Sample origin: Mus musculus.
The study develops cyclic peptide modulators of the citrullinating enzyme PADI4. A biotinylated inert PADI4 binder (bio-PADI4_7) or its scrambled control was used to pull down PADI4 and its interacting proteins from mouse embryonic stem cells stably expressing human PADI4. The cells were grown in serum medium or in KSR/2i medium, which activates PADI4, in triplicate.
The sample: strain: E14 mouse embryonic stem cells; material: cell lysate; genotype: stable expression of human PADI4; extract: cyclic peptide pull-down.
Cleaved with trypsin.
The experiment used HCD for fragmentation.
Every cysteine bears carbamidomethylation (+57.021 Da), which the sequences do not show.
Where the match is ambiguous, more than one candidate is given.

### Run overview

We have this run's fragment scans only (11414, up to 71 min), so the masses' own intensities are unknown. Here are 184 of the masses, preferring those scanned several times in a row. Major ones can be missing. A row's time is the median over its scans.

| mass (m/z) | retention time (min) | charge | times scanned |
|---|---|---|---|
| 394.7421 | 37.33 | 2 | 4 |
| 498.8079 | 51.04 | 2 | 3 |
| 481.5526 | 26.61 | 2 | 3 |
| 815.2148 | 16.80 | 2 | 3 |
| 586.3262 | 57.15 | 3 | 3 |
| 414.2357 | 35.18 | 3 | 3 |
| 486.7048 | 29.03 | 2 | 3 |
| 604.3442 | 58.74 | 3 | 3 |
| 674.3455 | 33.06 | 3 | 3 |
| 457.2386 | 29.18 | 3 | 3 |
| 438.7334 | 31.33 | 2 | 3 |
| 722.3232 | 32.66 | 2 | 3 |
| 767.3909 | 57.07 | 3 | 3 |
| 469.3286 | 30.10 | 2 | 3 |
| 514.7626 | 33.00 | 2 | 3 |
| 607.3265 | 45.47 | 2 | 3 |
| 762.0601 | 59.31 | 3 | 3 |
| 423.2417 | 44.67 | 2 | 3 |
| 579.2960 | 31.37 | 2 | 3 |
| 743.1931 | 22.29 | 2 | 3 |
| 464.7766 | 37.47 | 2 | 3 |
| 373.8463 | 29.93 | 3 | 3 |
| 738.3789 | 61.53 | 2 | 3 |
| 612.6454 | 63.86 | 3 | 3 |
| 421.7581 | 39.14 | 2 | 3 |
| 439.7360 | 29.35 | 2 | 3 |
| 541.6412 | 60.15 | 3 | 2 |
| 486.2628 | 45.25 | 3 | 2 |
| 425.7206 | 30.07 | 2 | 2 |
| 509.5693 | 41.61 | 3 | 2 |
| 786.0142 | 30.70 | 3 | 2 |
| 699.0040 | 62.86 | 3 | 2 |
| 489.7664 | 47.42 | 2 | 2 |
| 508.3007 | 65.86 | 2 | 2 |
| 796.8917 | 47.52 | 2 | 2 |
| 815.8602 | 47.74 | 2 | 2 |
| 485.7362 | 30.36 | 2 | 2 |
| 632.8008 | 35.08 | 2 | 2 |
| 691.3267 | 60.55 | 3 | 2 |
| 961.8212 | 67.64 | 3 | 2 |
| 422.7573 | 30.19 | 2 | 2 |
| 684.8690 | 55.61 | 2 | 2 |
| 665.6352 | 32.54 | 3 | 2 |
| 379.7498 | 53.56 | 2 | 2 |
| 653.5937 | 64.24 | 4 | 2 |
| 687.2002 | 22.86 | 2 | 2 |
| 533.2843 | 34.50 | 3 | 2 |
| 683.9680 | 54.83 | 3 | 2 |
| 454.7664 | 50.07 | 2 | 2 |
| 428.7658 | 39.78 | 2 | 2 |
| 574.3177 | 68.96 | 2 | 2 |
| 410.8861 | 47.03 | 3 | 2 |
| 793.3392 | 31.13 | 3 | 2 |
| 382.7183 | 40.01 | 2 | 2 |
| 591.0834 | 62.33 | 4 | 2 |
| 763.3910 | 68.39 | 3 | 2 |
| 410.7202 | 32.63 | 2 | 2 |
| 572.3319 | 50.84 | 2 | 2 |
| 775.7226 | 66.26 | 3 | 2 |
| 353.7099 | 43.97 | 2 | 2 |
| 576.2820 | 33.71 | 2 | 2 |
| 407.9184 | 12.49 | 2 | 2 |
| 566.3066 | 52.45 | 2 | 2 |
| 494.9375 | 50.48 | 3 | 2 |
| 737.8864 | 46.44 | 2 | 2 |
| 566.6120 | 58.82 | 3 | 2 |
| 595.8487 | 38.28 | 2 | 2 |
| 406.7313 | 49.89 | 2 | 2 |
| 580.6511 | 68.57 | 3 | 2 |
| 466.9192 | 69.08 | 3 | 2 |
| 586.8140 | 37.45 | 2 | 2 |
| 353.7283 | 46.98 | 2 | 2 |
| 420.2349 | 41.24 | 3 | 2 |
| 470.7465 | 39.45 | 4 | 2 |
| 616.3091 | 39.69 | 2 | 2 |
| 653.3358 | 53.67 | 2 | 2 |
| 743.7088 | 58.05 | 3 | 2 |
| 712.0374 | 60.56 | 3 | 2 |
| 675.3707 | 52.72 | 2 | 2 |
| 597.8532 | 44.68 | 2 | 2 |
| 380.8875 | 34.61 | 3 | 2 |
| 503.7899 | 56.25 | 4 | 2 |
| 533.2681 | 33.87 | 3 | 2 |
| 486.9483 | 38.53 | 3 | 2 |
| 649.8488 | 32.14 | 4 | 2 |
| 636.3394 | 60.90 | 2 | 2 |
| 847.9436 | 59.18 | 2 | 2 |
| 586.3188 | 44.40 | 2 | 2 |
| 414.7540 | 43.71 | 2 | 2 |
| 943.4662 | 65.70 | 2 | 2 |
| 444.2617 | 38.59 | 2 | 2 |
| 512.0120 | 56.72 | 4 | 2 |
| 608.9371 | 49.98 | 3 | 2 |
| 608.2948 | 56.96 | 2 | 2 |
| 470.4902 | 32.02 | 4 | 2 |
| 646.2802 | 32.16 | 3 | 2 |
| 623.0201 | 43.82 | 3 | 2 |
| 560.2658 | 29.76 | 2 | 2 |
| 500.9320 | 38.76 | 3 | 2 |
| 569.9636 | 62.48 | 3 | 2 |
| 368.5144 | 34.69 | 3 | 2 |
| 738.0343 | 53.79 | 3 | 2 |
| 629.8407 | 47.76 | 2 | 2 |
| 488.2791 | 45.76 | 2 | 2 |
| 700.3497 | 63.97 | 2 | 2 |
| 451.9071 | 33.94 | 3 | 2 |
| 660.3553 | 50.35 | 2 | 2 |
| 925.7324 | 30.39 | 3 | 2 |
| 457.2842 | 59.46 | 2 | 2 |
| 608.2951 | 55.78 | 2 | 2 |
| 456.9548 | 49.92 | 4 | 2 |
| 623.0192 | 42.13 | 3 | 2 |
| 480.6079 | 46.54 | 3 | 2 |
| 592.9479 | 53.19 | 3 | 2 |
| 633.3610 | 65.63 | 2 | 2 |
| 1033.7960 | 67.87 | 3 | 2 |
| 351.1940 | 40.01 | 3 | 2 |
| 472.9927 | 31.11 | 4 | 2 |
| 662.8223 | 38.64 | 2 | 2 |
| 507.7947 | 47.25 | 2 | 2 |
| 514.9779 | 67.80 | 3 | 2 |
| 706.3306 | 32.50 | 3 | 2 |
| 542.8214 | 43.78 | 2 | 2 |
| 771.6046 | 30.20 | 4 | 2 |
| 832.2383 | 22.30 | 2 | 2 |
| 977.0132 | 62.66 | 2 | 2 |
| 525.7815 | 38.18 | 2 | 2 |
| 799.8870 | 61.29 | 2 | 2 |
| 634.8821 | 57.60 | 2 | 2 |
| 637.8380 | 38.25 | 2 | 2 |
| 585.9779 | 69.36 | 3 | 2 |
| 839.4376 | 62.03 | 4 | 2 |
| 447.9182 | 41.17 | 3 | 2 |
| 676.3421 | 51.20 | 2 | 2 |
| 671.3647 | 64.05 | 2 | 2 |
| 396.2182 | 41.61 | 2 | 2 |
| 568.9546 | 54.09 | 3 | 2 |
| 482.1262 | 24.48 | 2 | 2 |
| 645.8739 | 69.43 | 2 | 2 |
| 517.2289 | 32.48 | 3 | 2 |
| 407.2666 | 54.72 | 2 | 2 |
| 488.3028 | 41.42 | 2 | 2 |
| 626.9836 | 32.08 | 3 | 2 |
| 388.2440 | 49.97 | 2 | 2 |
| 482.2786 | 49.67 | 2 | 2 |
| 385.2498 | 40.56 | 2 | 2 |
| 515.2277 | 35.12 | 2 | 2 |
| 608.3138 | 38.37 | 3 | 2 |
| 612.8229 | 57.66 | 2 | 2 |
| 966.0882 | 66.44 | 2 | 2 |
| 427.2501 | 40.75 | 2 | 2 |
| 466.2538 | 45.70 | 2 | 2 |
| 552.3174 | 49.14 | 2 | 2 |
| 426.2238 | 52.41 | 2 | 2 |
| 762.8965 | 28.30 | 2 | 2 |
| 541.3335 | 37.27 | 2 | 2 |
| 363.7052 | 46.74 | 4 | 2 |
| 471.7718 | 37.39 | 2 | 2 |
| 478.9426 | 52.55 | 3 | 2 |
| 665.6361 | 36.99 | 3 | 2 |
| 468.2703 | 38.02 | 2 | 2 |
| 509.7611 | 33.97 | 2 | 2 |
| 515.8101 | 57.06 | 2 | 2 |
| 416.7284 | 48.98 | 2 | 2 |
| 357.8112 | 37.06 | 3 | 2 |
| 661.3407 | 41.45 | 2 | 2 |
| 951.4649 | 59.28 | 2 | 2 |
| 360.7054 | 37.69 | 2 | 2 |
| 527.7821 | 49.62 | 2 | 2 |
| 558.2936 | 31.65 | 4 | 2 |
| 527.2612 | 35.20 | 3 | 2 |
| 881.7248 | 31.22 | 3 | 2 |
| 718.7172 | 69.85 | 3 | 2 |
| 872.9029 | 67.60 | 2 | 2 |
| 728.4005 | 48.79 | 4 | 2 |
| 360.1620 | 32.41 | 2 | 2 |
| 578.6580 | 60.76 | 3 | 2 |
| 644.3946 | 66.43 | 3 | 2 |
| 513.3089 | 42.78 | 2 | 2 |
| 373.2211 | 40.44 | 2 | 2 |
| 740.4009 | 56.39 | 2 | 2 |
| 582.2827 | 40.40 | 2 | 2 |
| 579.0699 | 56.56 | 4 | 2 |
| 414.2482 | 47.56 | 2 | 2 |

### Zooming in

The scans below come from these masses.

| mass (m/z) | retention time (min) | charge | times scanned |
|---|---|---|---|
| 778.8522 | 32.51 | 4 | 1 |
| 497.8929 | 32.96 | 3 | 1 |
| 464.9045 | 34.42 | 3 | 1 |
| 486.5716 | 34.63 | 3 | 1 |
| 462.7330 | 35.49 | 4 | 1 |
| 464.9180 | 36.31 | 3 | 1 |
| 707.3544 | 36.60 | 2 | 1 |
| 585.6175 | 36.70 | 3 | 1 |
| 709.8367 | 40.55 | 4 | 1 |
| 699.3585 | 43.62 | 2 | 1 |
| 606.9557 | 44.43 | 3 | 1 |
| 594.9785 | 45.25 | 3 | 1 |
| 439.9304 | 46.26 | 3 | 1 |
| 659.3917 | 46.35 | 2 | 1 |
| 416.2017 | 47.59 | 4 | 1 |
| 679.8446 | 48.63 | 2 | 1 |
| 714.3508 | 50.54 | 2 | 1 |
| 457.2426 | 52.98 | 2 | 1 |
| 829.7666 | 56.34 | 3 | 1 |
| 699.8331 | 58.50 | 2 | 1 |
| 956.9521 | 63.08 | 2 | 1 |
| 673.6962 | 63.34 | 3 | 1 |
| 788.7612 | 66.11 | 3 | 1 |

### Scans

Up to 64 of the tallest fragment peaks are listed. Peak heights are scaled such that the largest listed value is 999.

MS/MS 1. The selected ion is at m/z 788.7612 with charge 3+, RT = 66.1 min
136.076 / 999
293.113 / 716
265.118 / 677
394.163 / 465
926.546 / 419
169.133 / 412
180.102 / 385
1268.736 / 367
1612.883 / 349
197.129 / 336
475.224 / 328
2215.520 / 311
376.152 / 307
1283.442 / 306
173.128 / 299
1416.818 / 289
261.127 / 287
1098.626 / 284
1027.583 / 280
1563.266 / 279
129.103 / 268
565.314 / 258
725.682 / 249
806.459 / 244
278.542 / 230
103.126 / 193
Shortlist: {"YETVIM(ox)PVFGIATPFHIATIK": "90%"}
Assignments:
mz,ion
926.546,y8
1027.583,y9 +T
1098.626,y10 +A
1268.736,y12 +GI
806.459,y15²⁺ +PVF
293.113,b2 +YE
394.163,b3 +T
129.103,y1-H2O
376.152,b3-H2O
475.224,b4-H2O
265.118,a2
169.133,internal PV-CO
197.129,internal PV
261.127,internal IM(ox)
136.076,Imm-Y

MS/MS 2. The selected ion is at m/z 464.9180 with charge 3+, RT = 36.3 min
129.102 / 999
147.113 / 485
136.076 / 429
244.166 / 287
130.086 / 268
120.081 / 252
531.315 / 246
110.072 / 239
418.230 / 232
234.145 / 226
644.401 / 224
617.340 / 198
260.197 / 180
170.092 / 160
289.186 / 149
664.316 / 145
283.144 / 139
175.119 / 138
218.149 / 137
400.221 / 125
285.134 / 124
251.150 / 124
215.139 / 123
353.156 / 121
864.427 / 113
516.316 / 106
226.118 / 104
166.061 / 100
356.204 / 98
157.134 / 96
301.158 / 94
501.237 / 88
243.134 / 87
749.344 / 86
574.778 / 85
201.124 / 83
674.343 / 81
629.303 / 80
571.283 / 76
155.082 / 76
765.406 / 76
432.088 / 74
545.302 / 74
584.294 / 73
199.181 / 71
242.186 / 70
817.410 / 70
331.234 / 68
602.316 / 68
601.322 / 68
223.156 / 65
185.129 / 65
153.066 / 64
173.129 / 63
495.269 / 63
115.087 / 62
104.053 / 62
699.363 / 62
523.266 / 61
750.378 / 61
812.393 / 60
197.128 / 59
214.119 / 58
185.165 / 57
Shortlist: {"LKDGSTM(ox)LIEAAK": "99%"}
Assignments:
mz,ion
147.113,y1 +K
218.149,y2 +A
289.186,y3 +A
418.230,y4 +E
531.315,y5 +I
644.401,y6 +L
242.186,b2 +LK
602.316,b6
749.344,b7 +M(ox)
129.102,y1-H2O
130.086,y1-NH3
201.124,y2-NH3
400.221,y4-H2O
104.053,Imm-M

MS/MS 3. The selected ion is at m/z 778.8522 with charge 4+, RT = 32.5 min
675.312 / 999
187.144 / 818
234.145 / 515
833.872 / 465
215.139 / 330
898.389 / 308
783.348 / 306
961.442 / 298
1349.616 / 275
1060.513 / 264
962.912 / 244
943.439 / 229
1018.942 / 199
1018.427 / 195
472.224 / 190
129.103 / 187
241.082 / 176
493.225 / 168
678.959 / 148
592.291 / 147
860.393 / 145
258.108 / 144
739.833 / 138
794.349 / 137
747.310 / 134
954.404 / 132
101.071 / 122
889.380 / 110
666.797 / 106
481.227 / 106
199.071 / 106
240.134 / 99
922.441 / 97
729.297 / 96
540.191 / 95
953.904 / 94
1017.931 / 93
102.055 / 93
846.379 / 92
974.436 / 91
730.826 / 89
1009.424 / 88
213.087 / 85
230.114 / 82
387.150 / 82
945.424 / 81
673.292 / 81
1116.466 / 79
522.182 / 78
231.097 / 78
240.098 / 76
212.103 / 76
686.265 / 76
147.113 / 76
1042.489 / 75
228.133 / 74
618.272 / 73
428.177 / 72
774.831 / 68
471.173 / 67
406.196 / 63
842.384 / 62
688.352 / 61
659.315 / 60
Shortlist: {"TIEKESGDTVQEETSEPNSEKSDVSGDSK": "99%"}
Assignments:
mz,ion
147.113,y1 +K
234.145,y2 +S
406.196,y4 +GD
493.225,y5 +S
592.291,y6 +V
794.349,y8 +SD
922.441,y9 +K
1349.616,y13
675.312,y13²⁺
739.833,y14²⁺ +E
783.348,y15²⁺ +S
833.872,y16²⁺ +T
898.389,y17²⁺ +E
962.912,y18²⁺ +E
215.139,b2 +TI
688.352,b6
860.393,b8 +GD
961.442,b9 +T
481.227,b9²⁺
1060.513,b10 +V
659.315,b12²⁺ +QE
129.103,y1-H2O
618.272,y12-NH3²⁺
666.797,y13-NH3²⁺
730.826,y14-H2O²⁺
774.831,y15-NH3²⁺
889.380,y17-H2O²⁺
953.904,y18-H2O²⁺
954.404,y18-NH3²⁺
1017.931,y19-H2O²⁺
1018.427,y19-NH3²⁺
842.384,b8-H2O
943.439,b9-H2O
472.224,b9-H2O²⁺
1042.489,b10-H2O
187.144,a2
212.103,internal PN
213.087,internal ET-H2O
228.133,internal VQ
230.114,internal QE-CO
231.097,internal ET
240.098,internal QE-H2O
258.108,internal QE
387.150,internal QEE
428.177,internal SEPN
101.071,Imm-Q
102.055,Imm-E

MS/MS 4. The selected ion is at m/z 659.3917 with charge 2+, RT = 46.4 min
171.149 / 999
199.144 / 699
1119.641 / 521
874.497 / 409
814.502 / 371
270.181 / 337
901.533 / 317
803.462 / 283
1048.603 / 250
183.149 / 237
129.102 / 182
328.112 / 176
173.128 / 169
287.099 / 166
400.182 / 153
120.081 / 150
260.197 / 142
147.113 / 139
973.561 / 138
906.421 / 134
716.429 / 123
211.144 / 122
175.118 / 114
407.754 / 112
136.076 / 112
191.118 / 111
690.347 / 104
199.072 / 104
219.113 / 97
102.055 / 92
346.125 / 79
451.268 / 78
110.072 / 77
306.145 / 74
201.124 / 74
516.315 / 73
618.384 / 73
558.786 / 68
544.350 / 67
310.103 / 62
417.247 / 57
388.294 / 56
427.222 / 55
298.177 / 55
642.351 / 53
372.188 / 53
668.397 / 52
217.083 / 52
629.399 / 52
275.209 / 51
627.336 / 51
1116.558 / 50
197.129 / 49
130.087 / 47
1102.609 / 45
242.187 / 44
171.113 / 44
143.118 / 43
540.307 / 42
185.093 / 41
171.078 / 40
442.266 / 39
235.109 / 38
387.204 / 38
Shortlist: {"VVAFSPVTELKK": "99%"}
Assignments:
mz,ion
147.113,y1 +K
275.209,y2 +K
388.294,y3 +L
618.384,y5 +TE
814.502,y7 +PV
407.754,y7²⁺
901.533,y8 +S
451.268,y8²⁺
1048.603,y9 +F
1119.641,y10 +A
199.144,b2 +VV
270.181,b3 +A
417.247,b4 +F
129.102,y1-H2O
130.087,y1-NH3
442.266,y8-H2O²⁺
1102.609,y10-NH3
171.149,a2
242.187,a3
143.118,internal VA-CO
171.113,internal VA
173.128,internal VT-CO
185.093,internal SP
191.118,internal AF-CO
197.129,internal PV
201.124,internal VT
219.113,internal AF
235.109,internal FS
298.177,internal PVT
306.145,internal AFS
427.222,internal PVTE
540.307,internal PVTEL
668.397,internal PVTELK
102.055,Imm-E
120.081,Imm-F

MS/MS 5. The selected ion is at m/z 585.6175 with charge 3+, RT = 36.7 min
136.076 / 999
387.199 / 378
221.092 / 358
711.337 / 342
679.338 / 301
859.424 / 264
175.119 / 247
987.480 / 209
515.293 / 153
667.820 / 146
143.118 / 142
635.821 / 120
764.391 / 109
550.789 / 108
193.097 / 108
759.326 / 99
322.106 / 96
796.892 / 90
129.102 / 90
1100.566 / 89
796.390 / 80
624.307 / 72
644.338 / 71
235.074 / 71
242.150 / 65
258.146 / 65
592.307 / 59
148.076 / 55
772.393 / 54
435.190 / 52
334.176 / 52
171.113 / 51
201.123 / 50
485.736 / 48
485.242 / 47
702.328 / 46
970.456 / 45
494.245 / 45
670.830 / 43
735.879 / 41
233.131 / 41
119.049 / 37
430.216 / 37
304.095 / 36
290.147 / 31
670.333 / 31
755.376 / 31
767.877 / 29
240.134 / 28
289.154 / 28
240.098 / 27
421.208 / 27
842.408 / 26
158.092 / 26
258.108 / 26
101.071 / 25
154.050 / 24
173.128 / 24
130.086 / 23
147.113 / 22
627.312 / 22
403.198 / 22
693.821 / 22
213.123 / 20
Shortlist: {"YGISSM(ox)IQSQEKPDR": "99%"}
Assignments:
mz,ion
175.119,y1 +R
290.147,y2 +D
387.199,y3 +P
515.293,y4 +K
644.338,y5 +E
772.393,y6 +Q
859.424,y7 +S
430.216,y7²⁺
987.480,y8 +Q
494.245,y8²⁺
1100.566,y9 +I
550.789,y9²⁺
624.307,y10²⁺ +M(ox)
667.820,y11²⁺ +S
711.337,y12²⁺ +S
767.877,y13²⁺ +I
796.390,y14²⁺ +G
221.092,b2 +YG
334.176,b3 +I
421.208,b4 +S
158.092,y1-NH3
627.312,y5-NH3
842.408,y7-NH3
970.456,y8-NH3
485.242,y8-H2O²⁺
485.736,y8-NH3²⁺
592.307,y10-CH4SO²⁺
635.821,y11-CH4SO²⁺
679.338,y12-CH4SO²⁺
702.328,y12-H2O²⁺
735.879,y13-CH4SO²⁺
764.391,y14-CH4SO²⁺
403.198,b4-H2O
193.097,a2
143.118,internal GI-CO
171.113,internal GI
173.128,internal IS-CO
201.123,internal IS
235.074,internal SM(ox)
240.098,internal QE-H2O
240.134,internal EK-H2O
242.150,internal IQ
258.108,internal QE
258.146,internal EK
304.095,internal SSM(ox)-H2O
322.106,internal SSM(ox)
435.190,internal ISSM(ox)
101.071,Imm-Q
136.076,Imm-Y
796.892,y14²⁺ iso1

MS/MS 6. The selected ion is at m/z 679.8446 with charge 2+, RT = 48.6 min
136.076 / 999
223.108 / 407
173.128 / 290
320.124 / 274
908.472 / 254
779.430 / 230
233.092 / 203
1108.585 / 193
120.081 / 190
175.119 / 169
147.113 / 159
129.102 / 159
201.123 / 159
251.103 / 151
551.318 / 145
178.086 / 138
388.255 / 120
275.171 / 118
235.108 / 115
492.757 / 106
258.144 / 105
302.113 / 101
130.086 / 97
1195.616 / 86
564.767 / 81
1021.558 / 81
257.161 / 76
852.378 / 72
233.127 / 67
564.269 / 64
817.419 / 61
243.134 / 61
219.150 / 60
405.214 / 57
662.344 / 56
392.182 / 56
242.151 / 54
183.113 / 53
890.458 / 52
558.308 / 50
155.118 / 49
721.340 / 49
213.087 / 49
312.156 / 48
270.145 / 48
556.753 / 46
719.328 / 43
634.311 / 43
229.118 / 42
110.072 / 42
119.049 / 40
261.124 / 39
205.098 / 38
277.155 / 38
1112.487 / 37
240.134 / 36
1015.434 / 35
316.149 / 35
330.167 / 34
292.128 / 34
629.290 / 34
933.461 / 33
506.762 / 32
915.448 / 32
Shortlist: {"YSSLEVEYLQK": "99%"}
Assignments:
mz,ion
147.113,y1 +K
275.171,y2 +Q
388.255,y3 +L
551.318,y4 +Y
779.430,y6 +VE
908.472,y7 +E
1021.558,y8 +L
1108.585,y9 +S
1195.616,y10 +S
251.103,b2 +YS
129.102,y1-H2O
130.086,y1-NH3
257.161,y2-H2O
258.144,y2-NH3
662.344,y5-H2O
890.458,y7-H2O
233.092,b2-H2O
320.124,b3-H2O
223.108,a2
173.128,internal SL-CO
183.113,internal SL-H2O
201.123,internal SL
229.118,internal EV
242.151,internal LQ
243.134,internal LE
277.155,internal YL
312.156,internal SLE-H2O
330.167,internal SLE
392.182,internal VEY
405.214,internal YLQ
136.076,Imm-Y

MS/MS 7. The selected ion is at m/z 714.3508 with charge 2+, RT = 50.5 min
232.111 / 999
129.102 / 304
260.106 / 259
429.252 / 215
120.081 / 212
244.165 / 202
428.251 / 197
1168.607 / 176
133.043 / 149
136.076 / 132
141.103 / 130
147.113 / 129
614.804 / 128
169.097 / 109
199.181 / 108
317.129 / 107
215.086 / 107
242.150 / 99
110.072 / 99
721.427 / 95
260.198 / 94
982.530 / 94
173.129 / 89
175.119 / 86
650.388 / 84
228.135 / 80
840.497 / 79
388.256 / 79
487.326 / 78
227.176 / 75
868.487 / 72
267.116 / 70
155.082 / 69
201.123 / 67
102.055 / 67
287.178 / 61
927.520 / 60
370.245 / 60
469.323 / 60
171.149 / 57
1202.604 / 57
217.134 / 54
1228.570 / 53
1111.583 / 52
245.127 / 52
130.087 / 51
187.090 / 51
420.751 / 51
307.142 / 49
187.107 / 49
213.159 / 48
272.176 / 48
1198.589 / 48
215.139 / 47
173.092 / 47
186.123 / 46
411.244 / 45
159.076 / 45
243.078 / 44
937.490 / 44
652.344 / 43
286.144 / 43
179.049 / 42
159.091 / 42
Shortlist: {"CVGENFAYVQIK": "99%"}
Assignments:
mz,ion
147.113,y1 +K
260.198,y2 +I
388.256,y3 +Q
487.326,y4 +V
650.388,y5 +Y
721.427,y6 +A
868.487,y7 +F
982.530,y8 +N
1111.583,y9 +E
1168.607,y10 +G
260.106,b2 +CV
317.129,b3 +G
129.102,y1-H2O
130.087,y1-NH3
370.245,y3-H2O
133.043,a1
232.111,a2
228.135,internal VQ
242.150,internal QI
102.055,Imm-E
120.081,Imm-F
136.076,Imm-Y

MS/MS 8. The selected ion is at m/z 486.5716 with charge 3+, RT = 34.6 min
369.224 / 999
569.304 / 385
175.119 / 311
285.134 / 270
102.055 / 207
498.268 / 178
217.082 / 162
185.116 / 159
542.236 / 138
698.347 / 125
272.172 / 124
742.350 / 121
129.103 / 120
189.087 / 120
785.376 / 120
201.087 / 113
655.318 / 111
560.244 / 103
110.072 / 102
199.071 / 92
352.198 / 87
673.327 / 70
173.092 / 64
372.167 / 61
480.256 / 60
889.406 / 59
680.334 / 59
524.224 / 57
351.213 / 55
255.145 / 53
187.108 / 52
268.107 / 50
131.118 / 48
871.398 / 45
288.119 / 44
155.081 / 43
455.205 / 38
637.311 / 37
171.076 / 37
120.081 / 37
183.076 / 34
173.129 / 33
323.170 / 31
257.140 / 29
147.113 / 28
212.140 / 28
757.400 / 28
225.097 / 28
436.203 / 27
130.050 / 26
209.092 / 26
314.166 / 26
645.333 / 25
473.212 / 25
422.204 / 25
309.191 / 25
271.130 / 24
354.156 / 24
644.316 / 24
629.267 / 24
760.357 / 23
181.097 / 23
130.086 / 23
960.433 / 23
Shortlist: {"FHSTSISEAEPPR": "99%"}
Assignments:
mz,ion
175.119,y1 +R
272.172,y2 +P
369.224,y3 +P
185.116,y3²⁺
498.268,y4 +E
569.304,y5 +A
698.347,y6 +E
785.376,y7 +S
285.134,b2 +FH
372.167,b3 +S
473.212,b4 +T
560.244,b5 +S
673.327,b6 +I
760.357,b7 +S
889.406,b8 +E
960.433,b9 +A
255.145,y2-NH3
351.213,y3-H2O
352.198,y3-NH3
480.256,y4-H2O
680.334,y6-H2O
354.156,b3-H2O
455.205,b4-H2O
542.236,b5-H2O
655.318,b6-H2O
742.350,b7-H2O
871.398,b8-H2O
436.203,b8-H2O²⁺
257.140,a2
645.333,a6
171.076,internal ST-H2O
173.092,internal EA-CO
183.076,internal EA-H2O
189.087,internal ST
199.071,internal SE-H2O
201.087,internal EA
217.082,internal SE
225.097,internal HS
288.119,internal SEA
102.055,Imm-E
110.072,Imm-H
120.081,Imm-F

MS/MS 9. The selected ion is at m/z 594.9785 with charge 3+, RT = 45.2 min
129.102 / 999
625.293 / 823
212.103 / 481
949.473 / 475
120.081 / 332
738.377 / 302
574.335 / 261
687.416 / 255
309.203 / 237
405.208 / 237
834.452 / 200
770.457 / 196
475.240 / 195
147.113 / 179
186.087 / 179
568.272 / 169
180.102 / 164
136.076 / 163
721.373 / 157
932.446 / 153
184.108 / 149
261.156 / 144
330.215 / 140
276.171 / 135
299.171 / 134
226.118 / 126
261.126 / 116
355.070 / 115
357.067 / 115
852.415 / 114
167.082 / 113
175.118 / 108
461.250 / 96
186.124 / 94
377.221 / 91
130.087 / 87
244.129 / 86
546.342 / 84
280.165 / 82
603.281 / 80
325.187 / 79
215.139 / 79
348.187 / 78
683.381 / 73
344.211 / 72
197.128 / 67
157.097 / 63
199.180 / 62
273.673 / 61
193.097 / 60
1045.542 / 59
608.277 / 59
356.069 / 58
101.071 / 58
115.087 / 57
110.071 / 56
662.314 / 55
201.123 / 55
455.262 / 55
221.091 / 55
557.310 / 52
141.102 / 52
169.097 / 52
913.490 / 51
Shortlist: {"FKGQILM(ox)PNIGYGSNK": "99%"}
Assignments:
mz,ion
147.113,y1 +K
261.156,y2 +N
348.187,y3 +S
405.208,y4 +G
568.272,y5 +Y
625.293,y6 +G
738.377,y7 +I
852.415,y8 +N
949.473,y9 +P
475.240,y9²⁺
276.171,b2 +FK
461.250,b4 +GQ
574.335,b5 +I
687.416,b6 +L
344.211,b6²⁺
834.452,b7 +M(ox)
1045.542,b9 +PN
129.102,y1-H2O
130.087,y1-NH3
244.129,y2-NH3
932.446,y9-NH3
557.310,b5-NH3
770.457,b7-CH4SO
913.490,b8-H2O
546.342,a5
184.108,internal PN-CO
186.087,internal GQ
186.124,internal KG
193.097,internal GY-CO
212.103,internal PN
221.091,internal GY
261.126,internal LM(ox)
299.171,internal GQI
325.187,internal PNI
101.071,Imm-Q
120.081,Imm-F
136.076,Imm-Y

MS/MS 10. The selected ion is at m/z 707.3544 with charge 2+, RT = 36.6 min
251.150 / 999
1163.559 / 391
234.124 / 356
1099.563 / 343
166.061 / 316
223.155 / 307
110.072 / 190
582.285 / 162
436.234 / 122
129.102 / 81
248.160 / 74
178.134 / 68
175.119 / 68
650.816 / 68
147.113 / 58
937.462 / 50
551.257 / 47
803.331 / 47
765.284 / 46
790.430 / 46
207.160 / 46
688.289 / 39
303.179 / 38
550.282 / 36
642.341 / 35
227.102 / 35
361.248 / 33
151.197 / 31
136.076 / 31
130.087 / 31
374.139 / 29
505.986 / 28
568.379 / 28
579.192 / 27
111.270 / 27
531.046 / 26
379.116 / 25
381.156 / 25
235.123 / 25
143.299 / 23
Shortlist: {"LHPEM(ox)SNLDLTK": "99%"}
Assignments:
mz,ion
147.113,y1 +K
248.160,y2 +T
361.248,y3 +L
790.430,y7
937.462,y8 +M(ox)
1163.559,y10 +PE
582.285,y10²⁺
650.816,y11²⁺ +H
251.150,b2 +LH
129.102,y1-H2O
130.087,y1-NH3
1099.563,y10-CH4SO
550.282,y10-CH4SO²⁺
223.155,a2
227.102,internal PE
374.139,internal PEM(ox)
110.072,Imm-H

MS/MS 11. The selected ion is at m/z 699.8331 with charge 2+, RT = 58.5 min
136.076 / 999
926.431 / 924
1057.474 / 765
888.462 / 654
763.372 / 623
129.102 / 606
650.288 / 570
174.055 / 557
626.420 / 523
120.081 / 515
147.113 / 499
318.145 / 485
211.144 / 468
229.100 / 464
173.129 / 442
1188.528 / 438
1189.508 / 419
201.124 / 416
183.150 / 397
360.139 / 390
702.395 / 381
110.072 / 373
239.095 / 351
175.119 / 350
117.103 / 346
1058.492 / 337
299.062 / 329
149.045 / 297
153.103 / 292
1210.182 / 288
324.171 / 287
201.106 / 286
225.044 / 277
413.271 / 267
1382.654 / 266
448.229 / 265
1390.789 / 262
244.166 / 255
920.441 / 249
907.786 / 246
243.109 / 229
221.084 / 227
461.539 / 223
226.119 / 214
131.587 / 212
Shortlist: {"LPMMYISDCLR": "99%"}
Assignments:
mz,ion
175.119,y1 +R
448.229,y3 +CL
650.288,y5 +SD
763.372,y6 +I
926.431,y7 +Y
1057.474,y8 +M
1188.528,y9 +M
211.144,b2 +LP
324.171,b3-H2O
183.150,a2
360.139,internal PMM
136.076,Imm-Y

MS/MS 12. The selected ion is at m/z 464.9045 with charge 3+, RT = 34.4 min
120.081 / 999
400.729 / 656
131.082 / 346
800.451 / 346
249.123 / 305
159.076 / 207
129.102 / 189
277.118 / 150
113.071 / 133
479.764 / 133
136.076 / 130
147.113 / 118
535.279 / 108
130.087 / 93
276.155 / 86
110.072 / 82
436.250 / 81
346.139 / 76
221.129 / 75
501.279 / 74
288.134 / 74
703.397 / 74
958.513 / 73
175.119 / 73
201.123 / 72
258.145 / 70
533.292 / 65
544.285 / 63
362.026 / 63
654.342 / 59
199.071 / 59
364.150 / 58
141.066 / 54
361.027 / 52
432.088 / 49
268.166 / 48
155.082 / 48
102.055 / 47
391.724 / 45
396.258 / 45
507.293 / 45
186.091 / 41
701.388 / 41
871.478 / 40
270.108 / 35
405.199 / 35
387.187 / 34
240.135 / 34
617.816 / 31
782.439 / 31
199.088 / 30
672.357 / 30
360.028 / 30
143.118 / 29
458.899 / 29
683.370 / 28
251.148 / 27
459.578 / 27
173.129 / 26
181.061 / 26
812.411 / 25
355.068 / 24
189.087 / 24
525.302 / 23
Shortlist: {"GTFESAPGIKEEK": "99%"}
Assignments:
mz,ion
147.113,y1 +K
276.155,y2 +E
405.199,y3 +E
533.292,y4 +K
703.397,y6 +GI
800.451,y7 +P
400.729,y7²⁺
436.250,y8²⁺ +A
958.513,y9 +S
479.764,y9²⁺
544.285,y10²⁺ +E
617.816,y11²⁺ +F
159.076,b2 +GT
129.102,y1-H2O
130.087,y1-NH3
258.145,y2-H2O
387.187,y3-H2O
782.439,y7-H2O
391.724,y7-H2O²⁺
535.279,y10-H2O²⁺
141.066,b2-H2O
288.134,b3-H2O
131.082,a2
458.899,p-H2O³⁺
155.082,internal PG
221.129,internal TF-CO
249.123,internal TF
268.166,internal PGI
277.118,internal FE
346.139,internal FES-H2O
364.150,internal FES
396.258,internal PGIK
525.302,internal PGIKE
654.342,internal PGIKEE
102.055,Imm-E
120.081,Imm-F

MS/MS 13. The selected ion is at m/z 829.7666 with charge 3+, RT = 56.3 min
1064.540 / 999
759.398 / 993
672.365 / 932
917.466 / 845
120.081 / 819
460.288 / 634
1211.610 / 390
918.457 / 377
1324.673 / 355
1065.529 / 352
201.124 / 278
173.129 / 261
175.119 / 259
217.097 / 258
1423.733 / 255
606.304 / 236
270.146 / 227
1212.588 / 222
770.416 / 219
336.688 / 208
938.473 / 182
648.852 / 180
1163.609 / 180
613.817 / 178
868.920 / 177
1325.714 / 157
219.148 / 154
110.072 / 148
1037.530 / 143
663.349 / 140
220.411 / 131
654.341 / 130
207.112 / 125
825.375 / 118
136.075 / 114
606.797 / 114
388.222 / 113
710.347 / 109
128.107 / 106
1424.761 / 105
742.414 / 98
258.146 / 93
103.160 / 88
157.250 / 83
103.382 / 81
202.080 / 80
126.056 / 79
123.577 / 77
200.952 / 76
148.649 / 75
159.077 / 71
Shortlist: {"VTSVVFHPSQELVFSASPDATIR": "90%"}
Assignments:
mz,ion
175.119,y1 +R
460.288,y4 +ATI
672.365,y6 +PD
336.688,y6²⁺
759.398,y7 +S
917.466,y9 +SA
1064.540,y10 +F
1163.609,y11 +V
201.124,b2 +VT
770.416,b7
1211.610,b11
606.304,b11²⁺
1324.673,b12 +L
1423.733,b13 +V
270.146,b3-H2O
1065.529,b10-NH3
654.341,b12-NH3²⁺
173.129,a2
159.077,internal SA
110.072,Imm-H
120.081,Imm-F

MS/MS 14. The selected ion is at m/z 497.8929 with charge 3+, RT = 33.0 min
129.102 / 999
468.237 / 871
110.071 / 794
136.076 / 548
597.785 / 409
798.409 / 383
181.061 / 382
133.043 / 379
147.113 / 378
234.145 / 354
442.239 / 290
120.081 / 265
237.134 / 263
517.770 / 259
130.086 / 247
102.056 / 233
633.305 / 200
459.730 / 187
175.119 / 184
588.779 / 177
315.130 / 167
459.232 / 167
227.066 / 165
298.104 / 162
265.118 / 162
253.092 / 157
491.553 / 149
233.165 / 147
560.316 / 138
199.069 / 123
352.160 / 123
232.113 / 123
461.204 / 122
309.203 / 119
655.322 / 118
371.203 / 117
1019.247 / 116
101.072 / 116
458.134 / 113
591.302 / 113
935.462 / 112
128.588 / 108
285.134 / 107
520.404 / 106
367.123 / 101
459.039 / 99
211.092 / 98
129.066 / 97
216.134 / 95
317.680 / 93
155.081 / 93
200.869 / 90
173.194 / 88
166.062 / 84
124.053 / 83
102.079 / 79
Shortlist: {"(pyro)-QDACVHDLQAHSK": "99%"}
Assignments:
mz,ion
147.113,y1 +K
234.145,y2 +S
371.203,y3 +H
442.239,y4 +A
798.409,y7 +DLQ
935.462,y8 +H
468.237,y8²⁺
517.770,y9²⁺ +V
597.785,y10²⁺ +C
633.305,y11²⁺ +A
227.066,b2 +(pyro)-QD
298.104,b3 +A
458.134,b4 +C
129.102,y1-H2O
130.086,y1-NH3
216.134,y2-H2O
459.232,y8-H2O²⁺
459.730,y8-NH3²⁺
588.779,y10-H2O²⁺
199.069,a2
237.134,internal VH
253.092,internal HD
352.160,internal VHD
101.072,Imm-Q
110.071,Imm-H
133.043,Imm-C(cam)

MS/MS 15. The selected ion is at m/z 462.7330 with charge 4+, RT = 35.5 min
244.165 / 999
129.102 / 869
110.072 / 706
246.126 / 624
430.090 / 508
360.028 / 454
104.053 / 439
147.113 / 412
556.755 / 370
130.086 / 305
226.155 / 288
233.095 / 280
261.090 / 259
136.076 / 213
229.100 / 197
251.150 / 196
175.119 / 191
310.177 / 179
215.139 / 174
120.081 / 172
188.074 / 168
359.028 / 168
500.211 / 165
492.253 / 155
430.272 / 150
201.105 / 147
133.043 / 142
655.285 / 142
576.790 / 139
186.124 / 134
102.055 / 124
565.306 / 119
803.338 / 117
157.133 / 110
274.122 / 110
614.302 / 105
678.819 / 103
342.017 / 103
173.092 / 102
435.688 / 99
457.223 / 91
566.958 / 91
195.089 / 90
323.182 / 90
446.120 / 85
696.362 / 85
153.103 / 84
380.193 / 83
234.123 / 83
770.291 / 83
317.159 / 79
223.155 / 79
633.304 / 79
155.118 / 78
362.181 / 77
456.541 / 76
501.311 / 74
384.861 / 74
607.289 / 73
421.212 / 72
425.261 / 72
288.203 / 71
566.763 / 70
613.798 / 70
Shortlist: {"MELHGKPMEVEHSVPK": "90%"}
Assignments:
mz,ion
147.113,y1 +K
244.165,y2 +P
430.272,y4 +SV
492.253,y13³⁺
261.090,b2 +ME
696.362,b6
576.790,b10²⁺
384.861,b10³⁺
129.102,y1-H2O
130.086,y1-NH3
226.155,y2-H2O
233.095,a2
323.182,internal HGK
380.193,internal ELH
102.055,Imm-E
104.053,Imm-M
110.072,Imm-H

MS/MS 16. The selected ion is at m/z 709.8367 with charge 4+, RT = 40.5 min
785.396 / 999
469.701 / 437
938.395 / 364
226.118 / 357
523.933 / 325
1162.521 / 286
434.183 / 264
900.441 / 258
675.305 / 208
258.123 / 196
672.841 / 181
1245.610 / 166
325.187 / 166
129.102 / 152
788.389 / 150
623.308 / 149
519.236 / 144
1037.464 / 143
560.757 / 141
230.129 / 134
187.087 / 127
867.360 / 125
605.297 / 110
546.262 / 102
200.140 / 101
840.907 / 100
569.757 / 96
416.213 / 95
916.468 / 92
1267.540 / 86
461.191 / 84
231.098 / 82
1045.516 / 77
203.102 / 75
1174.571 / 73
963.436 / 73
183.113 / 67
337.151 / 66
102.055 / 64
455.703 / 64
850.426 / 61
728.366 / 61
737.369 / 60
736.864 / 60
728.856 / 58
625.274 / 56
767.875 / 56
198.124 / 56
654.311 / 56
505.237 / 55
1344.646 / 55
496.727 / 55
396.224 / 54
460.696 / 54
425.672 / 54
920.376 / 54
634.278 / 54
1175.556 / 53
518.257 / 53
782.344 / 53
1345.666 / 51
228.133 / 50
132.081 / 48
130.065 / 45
Shortlist: {"KGHEENGDAVTEPQVAEEKIEEANGR": "99%"}
Assignments:
mz,ion
546.262,y5
675.305,y6 +E
788.389,y7 +I
1174.571,y10 +EEK
1245.610,y11 +A
623.308,y11²⁺
672.841,y12²⁺ +V
736.864,y13²⁺ +Q
785.396,y14²⁺ +P
523.933,y14³⁺
900.441,y16²⁺ +TE
867.360,b8
434.183,b8²⁺
938.395,b9 +A
469.701,b9²⁺
1037.464,b10 +V
519.236,b10²⁺
569.757,b11²⁺ +T
634.278,b12²⁺ +E
840.907,y15-H2O²⁺
425.672,b8-NH3²⁺
920.376,b9-H2O
460.696,b9-H2O²⁺
461.191,b9-NH3²⁺
560.757,b11-H2O²⁺
625.274,b12-H2O²⁺
198.124,internal PQ-CO
200.140,internal QV-CO
203.102,internal TE-CO
226.118,internal PQ
228.133,internal QV
231.098,internal TE
325.187,internal PQV
396.224,internal PQVA
654.311,internal PQVAEE
102.055,Imm-E
737.369,y13²⁺ iso1

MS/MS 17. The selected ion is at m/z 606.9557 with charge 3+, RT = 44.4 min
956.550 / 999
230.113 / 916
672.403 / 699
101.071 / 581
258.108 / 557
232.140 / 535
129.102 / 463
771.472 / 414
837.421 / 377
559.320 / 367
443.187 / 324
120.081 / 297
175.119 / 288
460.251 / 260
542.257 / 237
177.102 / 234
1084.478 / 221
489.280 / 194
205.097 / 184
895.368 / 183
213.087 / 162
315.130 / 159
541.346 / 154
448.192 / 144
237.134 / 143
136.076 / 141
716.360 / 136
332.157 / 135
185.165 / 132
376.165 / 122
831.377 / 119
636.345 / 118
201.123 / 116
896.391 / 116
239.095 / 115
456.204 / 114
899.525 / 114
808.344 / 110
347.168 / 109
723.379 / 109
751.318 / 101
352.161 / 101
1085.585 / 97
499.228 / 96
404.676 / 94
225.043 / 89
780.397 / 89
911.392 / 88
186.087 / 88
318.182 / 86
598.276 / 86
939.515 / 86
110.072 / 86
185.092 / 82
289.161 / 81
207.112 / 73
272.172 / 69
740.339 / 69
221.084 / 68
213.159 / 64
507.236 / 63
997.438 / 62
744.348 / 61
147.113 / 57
Shortlist: {"VHDFPSGNGAGGSFSLNR": "99%"}
Assignments:
mz,ion
175.119,y1 +R
289.161,y2 +N
489.280,y4 +SL
636.345,y5 +F
723.379,y6 +S
780.397,y7 +G
837.421,y8 +G
237.134,b2 +VH
352.161,b3 +D
499.228,b4 +F
740.339,b7 +PSG
911.392,b9 +NG
456.204,b9²⁺
110.072,Imm-H
120.081,Imm-F

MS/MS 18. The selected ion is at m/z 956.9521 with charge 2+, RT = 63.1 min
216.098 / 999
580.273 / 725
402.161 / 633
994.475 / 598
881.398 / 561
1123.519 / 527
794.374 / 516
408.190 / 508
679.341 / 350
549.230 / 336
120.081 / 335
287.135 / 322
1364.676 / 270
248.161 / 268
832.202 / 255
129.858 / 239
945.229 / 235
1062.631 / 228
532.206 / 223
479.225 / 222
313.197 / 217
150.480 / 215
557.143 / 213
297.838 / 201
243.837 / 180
Shortlist: {"TNADFLQELSDVTACTK": "99%"}
Assignments:
mz,ion
248.161,y2 +TK
408.190,y3 +C
479.225,y4 +A
580.273,y5 +T
679.341,y6 +V
794.374,y7 +D
881.398,y8 +S
994.475,y9 +L
1123.519,y10 +E
1364.676,y12 +LQ
216.098,b2 +TN
287.135,b3 +A
402.161,b4 +D
549.230,b5 +F
532.206,b5-NH3
120.081,Imm-F

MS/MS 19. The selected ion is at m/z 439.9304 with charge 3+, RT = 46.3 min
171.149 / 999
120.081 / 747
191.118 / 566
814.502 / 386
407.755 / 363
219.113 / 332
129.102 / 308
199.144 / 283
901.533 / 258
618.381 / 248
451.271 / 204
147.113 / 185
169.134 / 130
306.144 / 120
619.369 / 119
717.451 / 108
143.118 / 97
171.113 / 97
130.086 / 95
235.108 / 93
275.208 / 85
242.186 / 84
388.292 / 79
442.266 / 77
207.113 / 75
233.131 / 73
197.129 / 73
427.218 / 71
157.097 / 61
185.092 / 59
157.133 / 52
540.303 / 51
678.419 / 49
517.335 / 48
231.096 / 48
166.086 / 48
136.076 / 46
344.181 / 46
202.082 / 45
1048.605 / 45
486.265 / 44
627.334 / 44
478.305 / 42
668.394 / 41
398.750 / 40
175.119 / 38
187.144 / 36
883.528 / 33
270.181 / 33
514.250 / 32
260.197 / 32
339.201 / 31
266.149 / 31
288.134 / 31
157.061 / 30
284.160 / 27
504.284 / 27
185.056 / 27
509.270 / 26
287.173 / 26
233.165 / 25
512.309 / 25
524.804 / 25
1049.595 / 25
The same neutral mass as scan 4, in a different charge state and at about the same time. Recurring here: scan 4's y2, y3, y5, y7, y7²⁺, y8, y8²⁺ and y9.
Shortlist: {"VVAFSPVTELKK": "99%"}
Assignments:
mz,ion
147.113,y1 +K
275.208,y2 +K
388.292,y3 +L
517.335,y4 +E
618.381,y5 +T
717.451,y6 +V
814.502,y7 +P
407.755,y7²⁺
901.533,y8 +S
451.271,y8²⁺
1048.605,y9 +F
524.804,y9²⁺
199.144,b2 +VV
270.181,b3 +A
504.284,b5 +FS
129.102,y1-H2O
130.086,y1-NH3
398.750,y7-H2O²⁺
883.528,y8-H2O
442.266,y8-H2O²⁺
171.149,a2
242.186,a3
143.118,internal VA-CO
157.097,internal SP-CO
169.134,internal PV-CO
171.113,internal VA
185.092,internal SP
191.118,internal AF-CO
197.129,internal PV
207.113,internal FS-CO
219.113,internal AF
231.096,internal TE
235.108,internal FS
266.149,internal SPV-H2O
284.160,internal SPV
288.134,internal AFS-H2O
306.144,internal AFS
344.181,internal TEL
427.218,internal PVTE
540.303,internal PVTEL
668.394,internal PVTELK
120.081,Imm-F

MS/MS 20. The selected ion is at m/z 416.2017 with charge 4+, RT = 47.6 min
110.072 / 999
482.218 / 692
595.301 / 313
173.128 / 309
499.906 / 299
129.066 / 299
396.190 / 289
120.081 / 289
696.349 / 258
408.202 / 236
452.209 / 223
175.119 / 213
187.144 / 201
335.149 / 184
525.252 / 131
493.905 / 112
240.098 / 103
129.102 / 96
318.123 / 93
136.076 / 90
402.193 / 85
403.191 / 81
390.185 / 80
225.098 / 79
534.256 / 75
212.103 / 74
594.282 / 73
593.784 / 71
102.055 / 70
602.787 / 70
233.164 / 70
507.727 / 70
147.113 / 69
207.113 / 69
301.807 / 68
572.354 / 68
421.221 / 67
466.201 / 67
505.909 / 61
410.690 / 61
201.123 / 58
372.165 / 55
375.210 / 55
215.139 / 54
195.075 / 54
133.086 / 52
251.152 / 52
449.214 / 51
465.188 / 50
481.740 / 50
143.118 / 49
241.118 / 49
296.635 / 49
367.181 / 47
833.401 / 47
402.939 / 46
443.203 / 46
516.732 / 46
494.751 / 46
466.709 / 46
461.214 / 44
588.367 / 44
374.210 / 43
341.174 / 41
Shortlist: {"EQSLHSFHTLFCR": "99%"}
Assignments:
mz,ion
175.119,y1 +R
335.149,y2 +C
482.218,y3 +F
595.301,y4 +L
696.349,y5 +T
833.401,y6 +H
602.787,y9²⁺ +HSF
402.193,y9³⁺
318.123,y2-NH3
465.188,y3-NH3
408.202,y6-H2O²⁺
481.740,y7-H2O²⁺
593.784,y9-H2O²⁺
240.098,b2-H2O
102.055,a1
173.128,internal SL-CO
187.144,internal TL-CO
201.123,internal SL
215.139,internal TL
225.098,internal HS
251.152,internal LH
372.165,internal HSF
110.072,Imm-H
120.081,Imm-F
594.282,y9-H2O²⁺ iso1

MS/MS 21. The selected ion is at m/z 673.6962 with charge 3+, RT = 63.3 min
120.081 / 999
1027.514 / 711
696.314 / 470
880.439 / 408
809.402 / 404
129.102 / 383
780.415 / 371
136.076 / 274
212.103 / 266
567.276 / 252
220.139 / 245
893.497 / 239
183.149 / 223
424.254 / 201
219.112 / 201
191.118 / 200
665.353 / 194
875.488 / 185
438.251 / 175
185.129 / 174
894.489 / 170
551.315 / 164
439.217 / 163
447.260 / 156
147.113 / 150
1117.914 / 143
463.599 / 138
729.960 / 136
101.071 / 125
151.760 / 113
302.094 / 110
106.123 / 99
Shortlist: {"ETKPIPNLVFAIEQYEK": "99%"}
Assignments:
mz,ion
147.113,y1 +K
439.217,y3 +YE
567.276,y4 +Q
696.314,y5 +E
809.402,y6 +I
880.439,y7 +A
1027.514,y8 +F
780.415,b7
893.497,b8 +L
447.260,b8²⁺
129.102,y1-H2O
551.315,b5-H2O
875.488,b8-H2O
438.251,b8-H2O²⁺
185.129,internal AI
191.118,internal FA-CO
212.103,internal PN
219.112,internal FA
424.254,internal PNLV
101.071,Imm-Q
120.081,Imm-F
136.076,Imm-Y

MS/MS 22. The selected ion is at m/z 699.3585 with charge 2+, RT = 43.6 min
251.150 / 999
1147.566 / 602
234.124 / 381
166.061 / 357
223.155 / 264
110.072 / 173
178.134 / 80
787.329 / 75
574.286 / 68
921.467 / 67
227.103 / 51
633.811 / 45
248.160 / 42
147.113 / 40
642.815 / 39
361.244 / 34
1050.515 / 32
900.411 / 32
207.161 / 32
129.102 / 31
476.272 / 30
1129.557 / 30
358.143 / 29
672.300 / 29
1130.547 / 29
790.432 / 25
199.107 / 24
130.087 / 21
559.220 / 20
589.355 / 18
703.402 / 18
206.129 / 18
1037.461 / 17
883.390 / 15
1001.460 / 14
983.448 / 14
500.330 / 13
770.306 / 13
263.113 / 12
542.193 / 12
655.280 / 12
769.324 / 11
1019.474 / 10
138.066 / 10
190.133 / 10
Against scan 10, this peptide measures about 15.99 Da lighter. Recurring here: scan 10's b2, y1, y2, y3 and y7. Moved by the same mass, divided by the ion's charge: scan 10's y8 to 921.467, y10 to 1147.566, y10²⁺ to 574.286, y11²⁺ to 642.815.
Shortlist: {"LHPEMSNLDLTK": "99%"}
Assignments:
mz,ion
147.113,y1 +K
248.160,y2 +T
361.244,y3 +L
476.272,y4 +D
589.355,y5 +L
703.402,y6 +N
790.432,y7 +S
921.467,y8 +M
1050.515,y9 +E
1147.566,y10 +P
574.286,y10²⁺
642.815,y11²⁺ +H
251.150,b2 +LH
129.102,y1-H2O
130.087,y1-NH3
1129.557,y10-H2O
1130.547,y10-NH3
633.811,y11-H2O²⁺
223.155,a2
199.107,internal PE-CO
227.103,internal PE
358.143,internal PEM
559.220,internal PEMSN
672.300,internal PEMSNL
110.072,Imm-H

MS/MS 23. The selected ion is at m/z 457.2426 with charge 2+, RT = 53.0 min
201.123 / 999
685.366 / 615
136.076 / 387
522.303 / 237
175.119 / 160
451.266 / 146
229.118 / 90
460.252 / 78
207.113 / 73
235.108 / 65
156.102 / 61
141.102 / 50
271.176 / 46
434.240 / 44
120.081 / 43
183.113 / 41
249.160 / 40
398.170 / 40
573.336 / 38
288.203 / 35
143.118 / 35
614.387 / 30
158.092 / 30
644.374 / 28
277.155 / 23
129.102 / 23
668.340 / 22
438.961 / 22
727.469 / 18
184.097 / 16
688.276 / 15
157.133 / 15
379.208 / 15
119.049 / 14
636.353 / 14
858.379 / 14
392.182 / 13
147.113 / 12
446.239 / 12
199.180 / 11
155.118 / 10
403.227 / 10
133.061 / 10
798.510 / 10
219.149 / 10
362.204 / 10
Shortlist: {"DIYAYLR": "99%"}
Assignments:
mz,ion
175.119,y1 +R
288.203,y2 +L
451.266,y3 +Y
522.303,y4 +A
685.366,y5 +Y
229.118,b2 +DI
392.182,b3 +Y
158.092,y1-NH3
271.176,y2-NH3
434.240,y3-NH3
668.340,y5-NH3
201.123,a2
207.113,internal YA-CO
235.108,internal YA
249.160,internal IY-CO
277.155,internal IY
398.170,internal YAY
136.076,Imm-Y

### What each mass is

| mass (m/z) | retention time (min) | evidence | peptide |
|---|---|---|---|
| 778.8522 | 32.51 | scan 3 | TIEKESGDTVQEETSEPNSEKSDVSGDSK |
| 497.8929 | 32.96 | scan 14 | (pyro)-QDACVHDLQAHSK |
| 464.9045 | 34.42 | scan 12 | GTFESAPGIKEEK |
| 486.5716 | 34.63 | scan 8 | FHSTSISEAEPPR |
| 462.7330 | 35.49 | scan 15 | MELHGKPMEVEHSVPK |
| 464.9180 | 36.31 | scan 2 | LKDGSTM(ox)LIEAAK |
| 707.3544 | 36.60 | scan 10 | LHPEM(ox)SNLDLTK |
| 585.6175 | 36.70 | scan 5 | YGISSM(ox)IQSQEKPDR |
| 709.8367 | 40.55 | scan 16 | KGHEENGDAVTEPQVAEEKIEEANGR |
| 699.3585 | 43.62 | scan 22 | LHPEMSNLDLTK |
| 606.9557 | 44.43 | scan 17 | VHDFPSGNGAGGSFSLNR |
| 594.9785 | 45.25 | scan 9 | FKGQILM(ox)PNIGYGSNK |
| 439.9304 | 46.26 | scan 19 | VVAFSPVTELKK |
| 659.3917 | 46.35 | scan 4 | VVAFSPVTELKK |
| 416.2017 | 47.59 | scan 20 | EQSLHSFHTLFCR |
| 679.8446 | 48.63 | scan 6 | YSSLEVEYLQK |
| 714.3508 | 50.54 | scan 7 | CVGENFAYVQIK |
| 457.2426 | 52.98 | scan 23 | DIYAYLR |
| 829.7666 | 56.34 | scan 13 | VTSVVFHPSQELVFSASPDATIR |
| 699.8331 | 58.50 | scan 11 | LPMMYISDCLR |
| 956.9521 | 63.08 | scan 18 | TNADFLQELSDVTACTK |
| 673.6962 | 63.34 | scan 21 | ETKPIPNLVFAIEQYEK |
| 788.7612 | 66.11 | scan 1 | YETVIM(ox)PVFGIATPFHIATIK |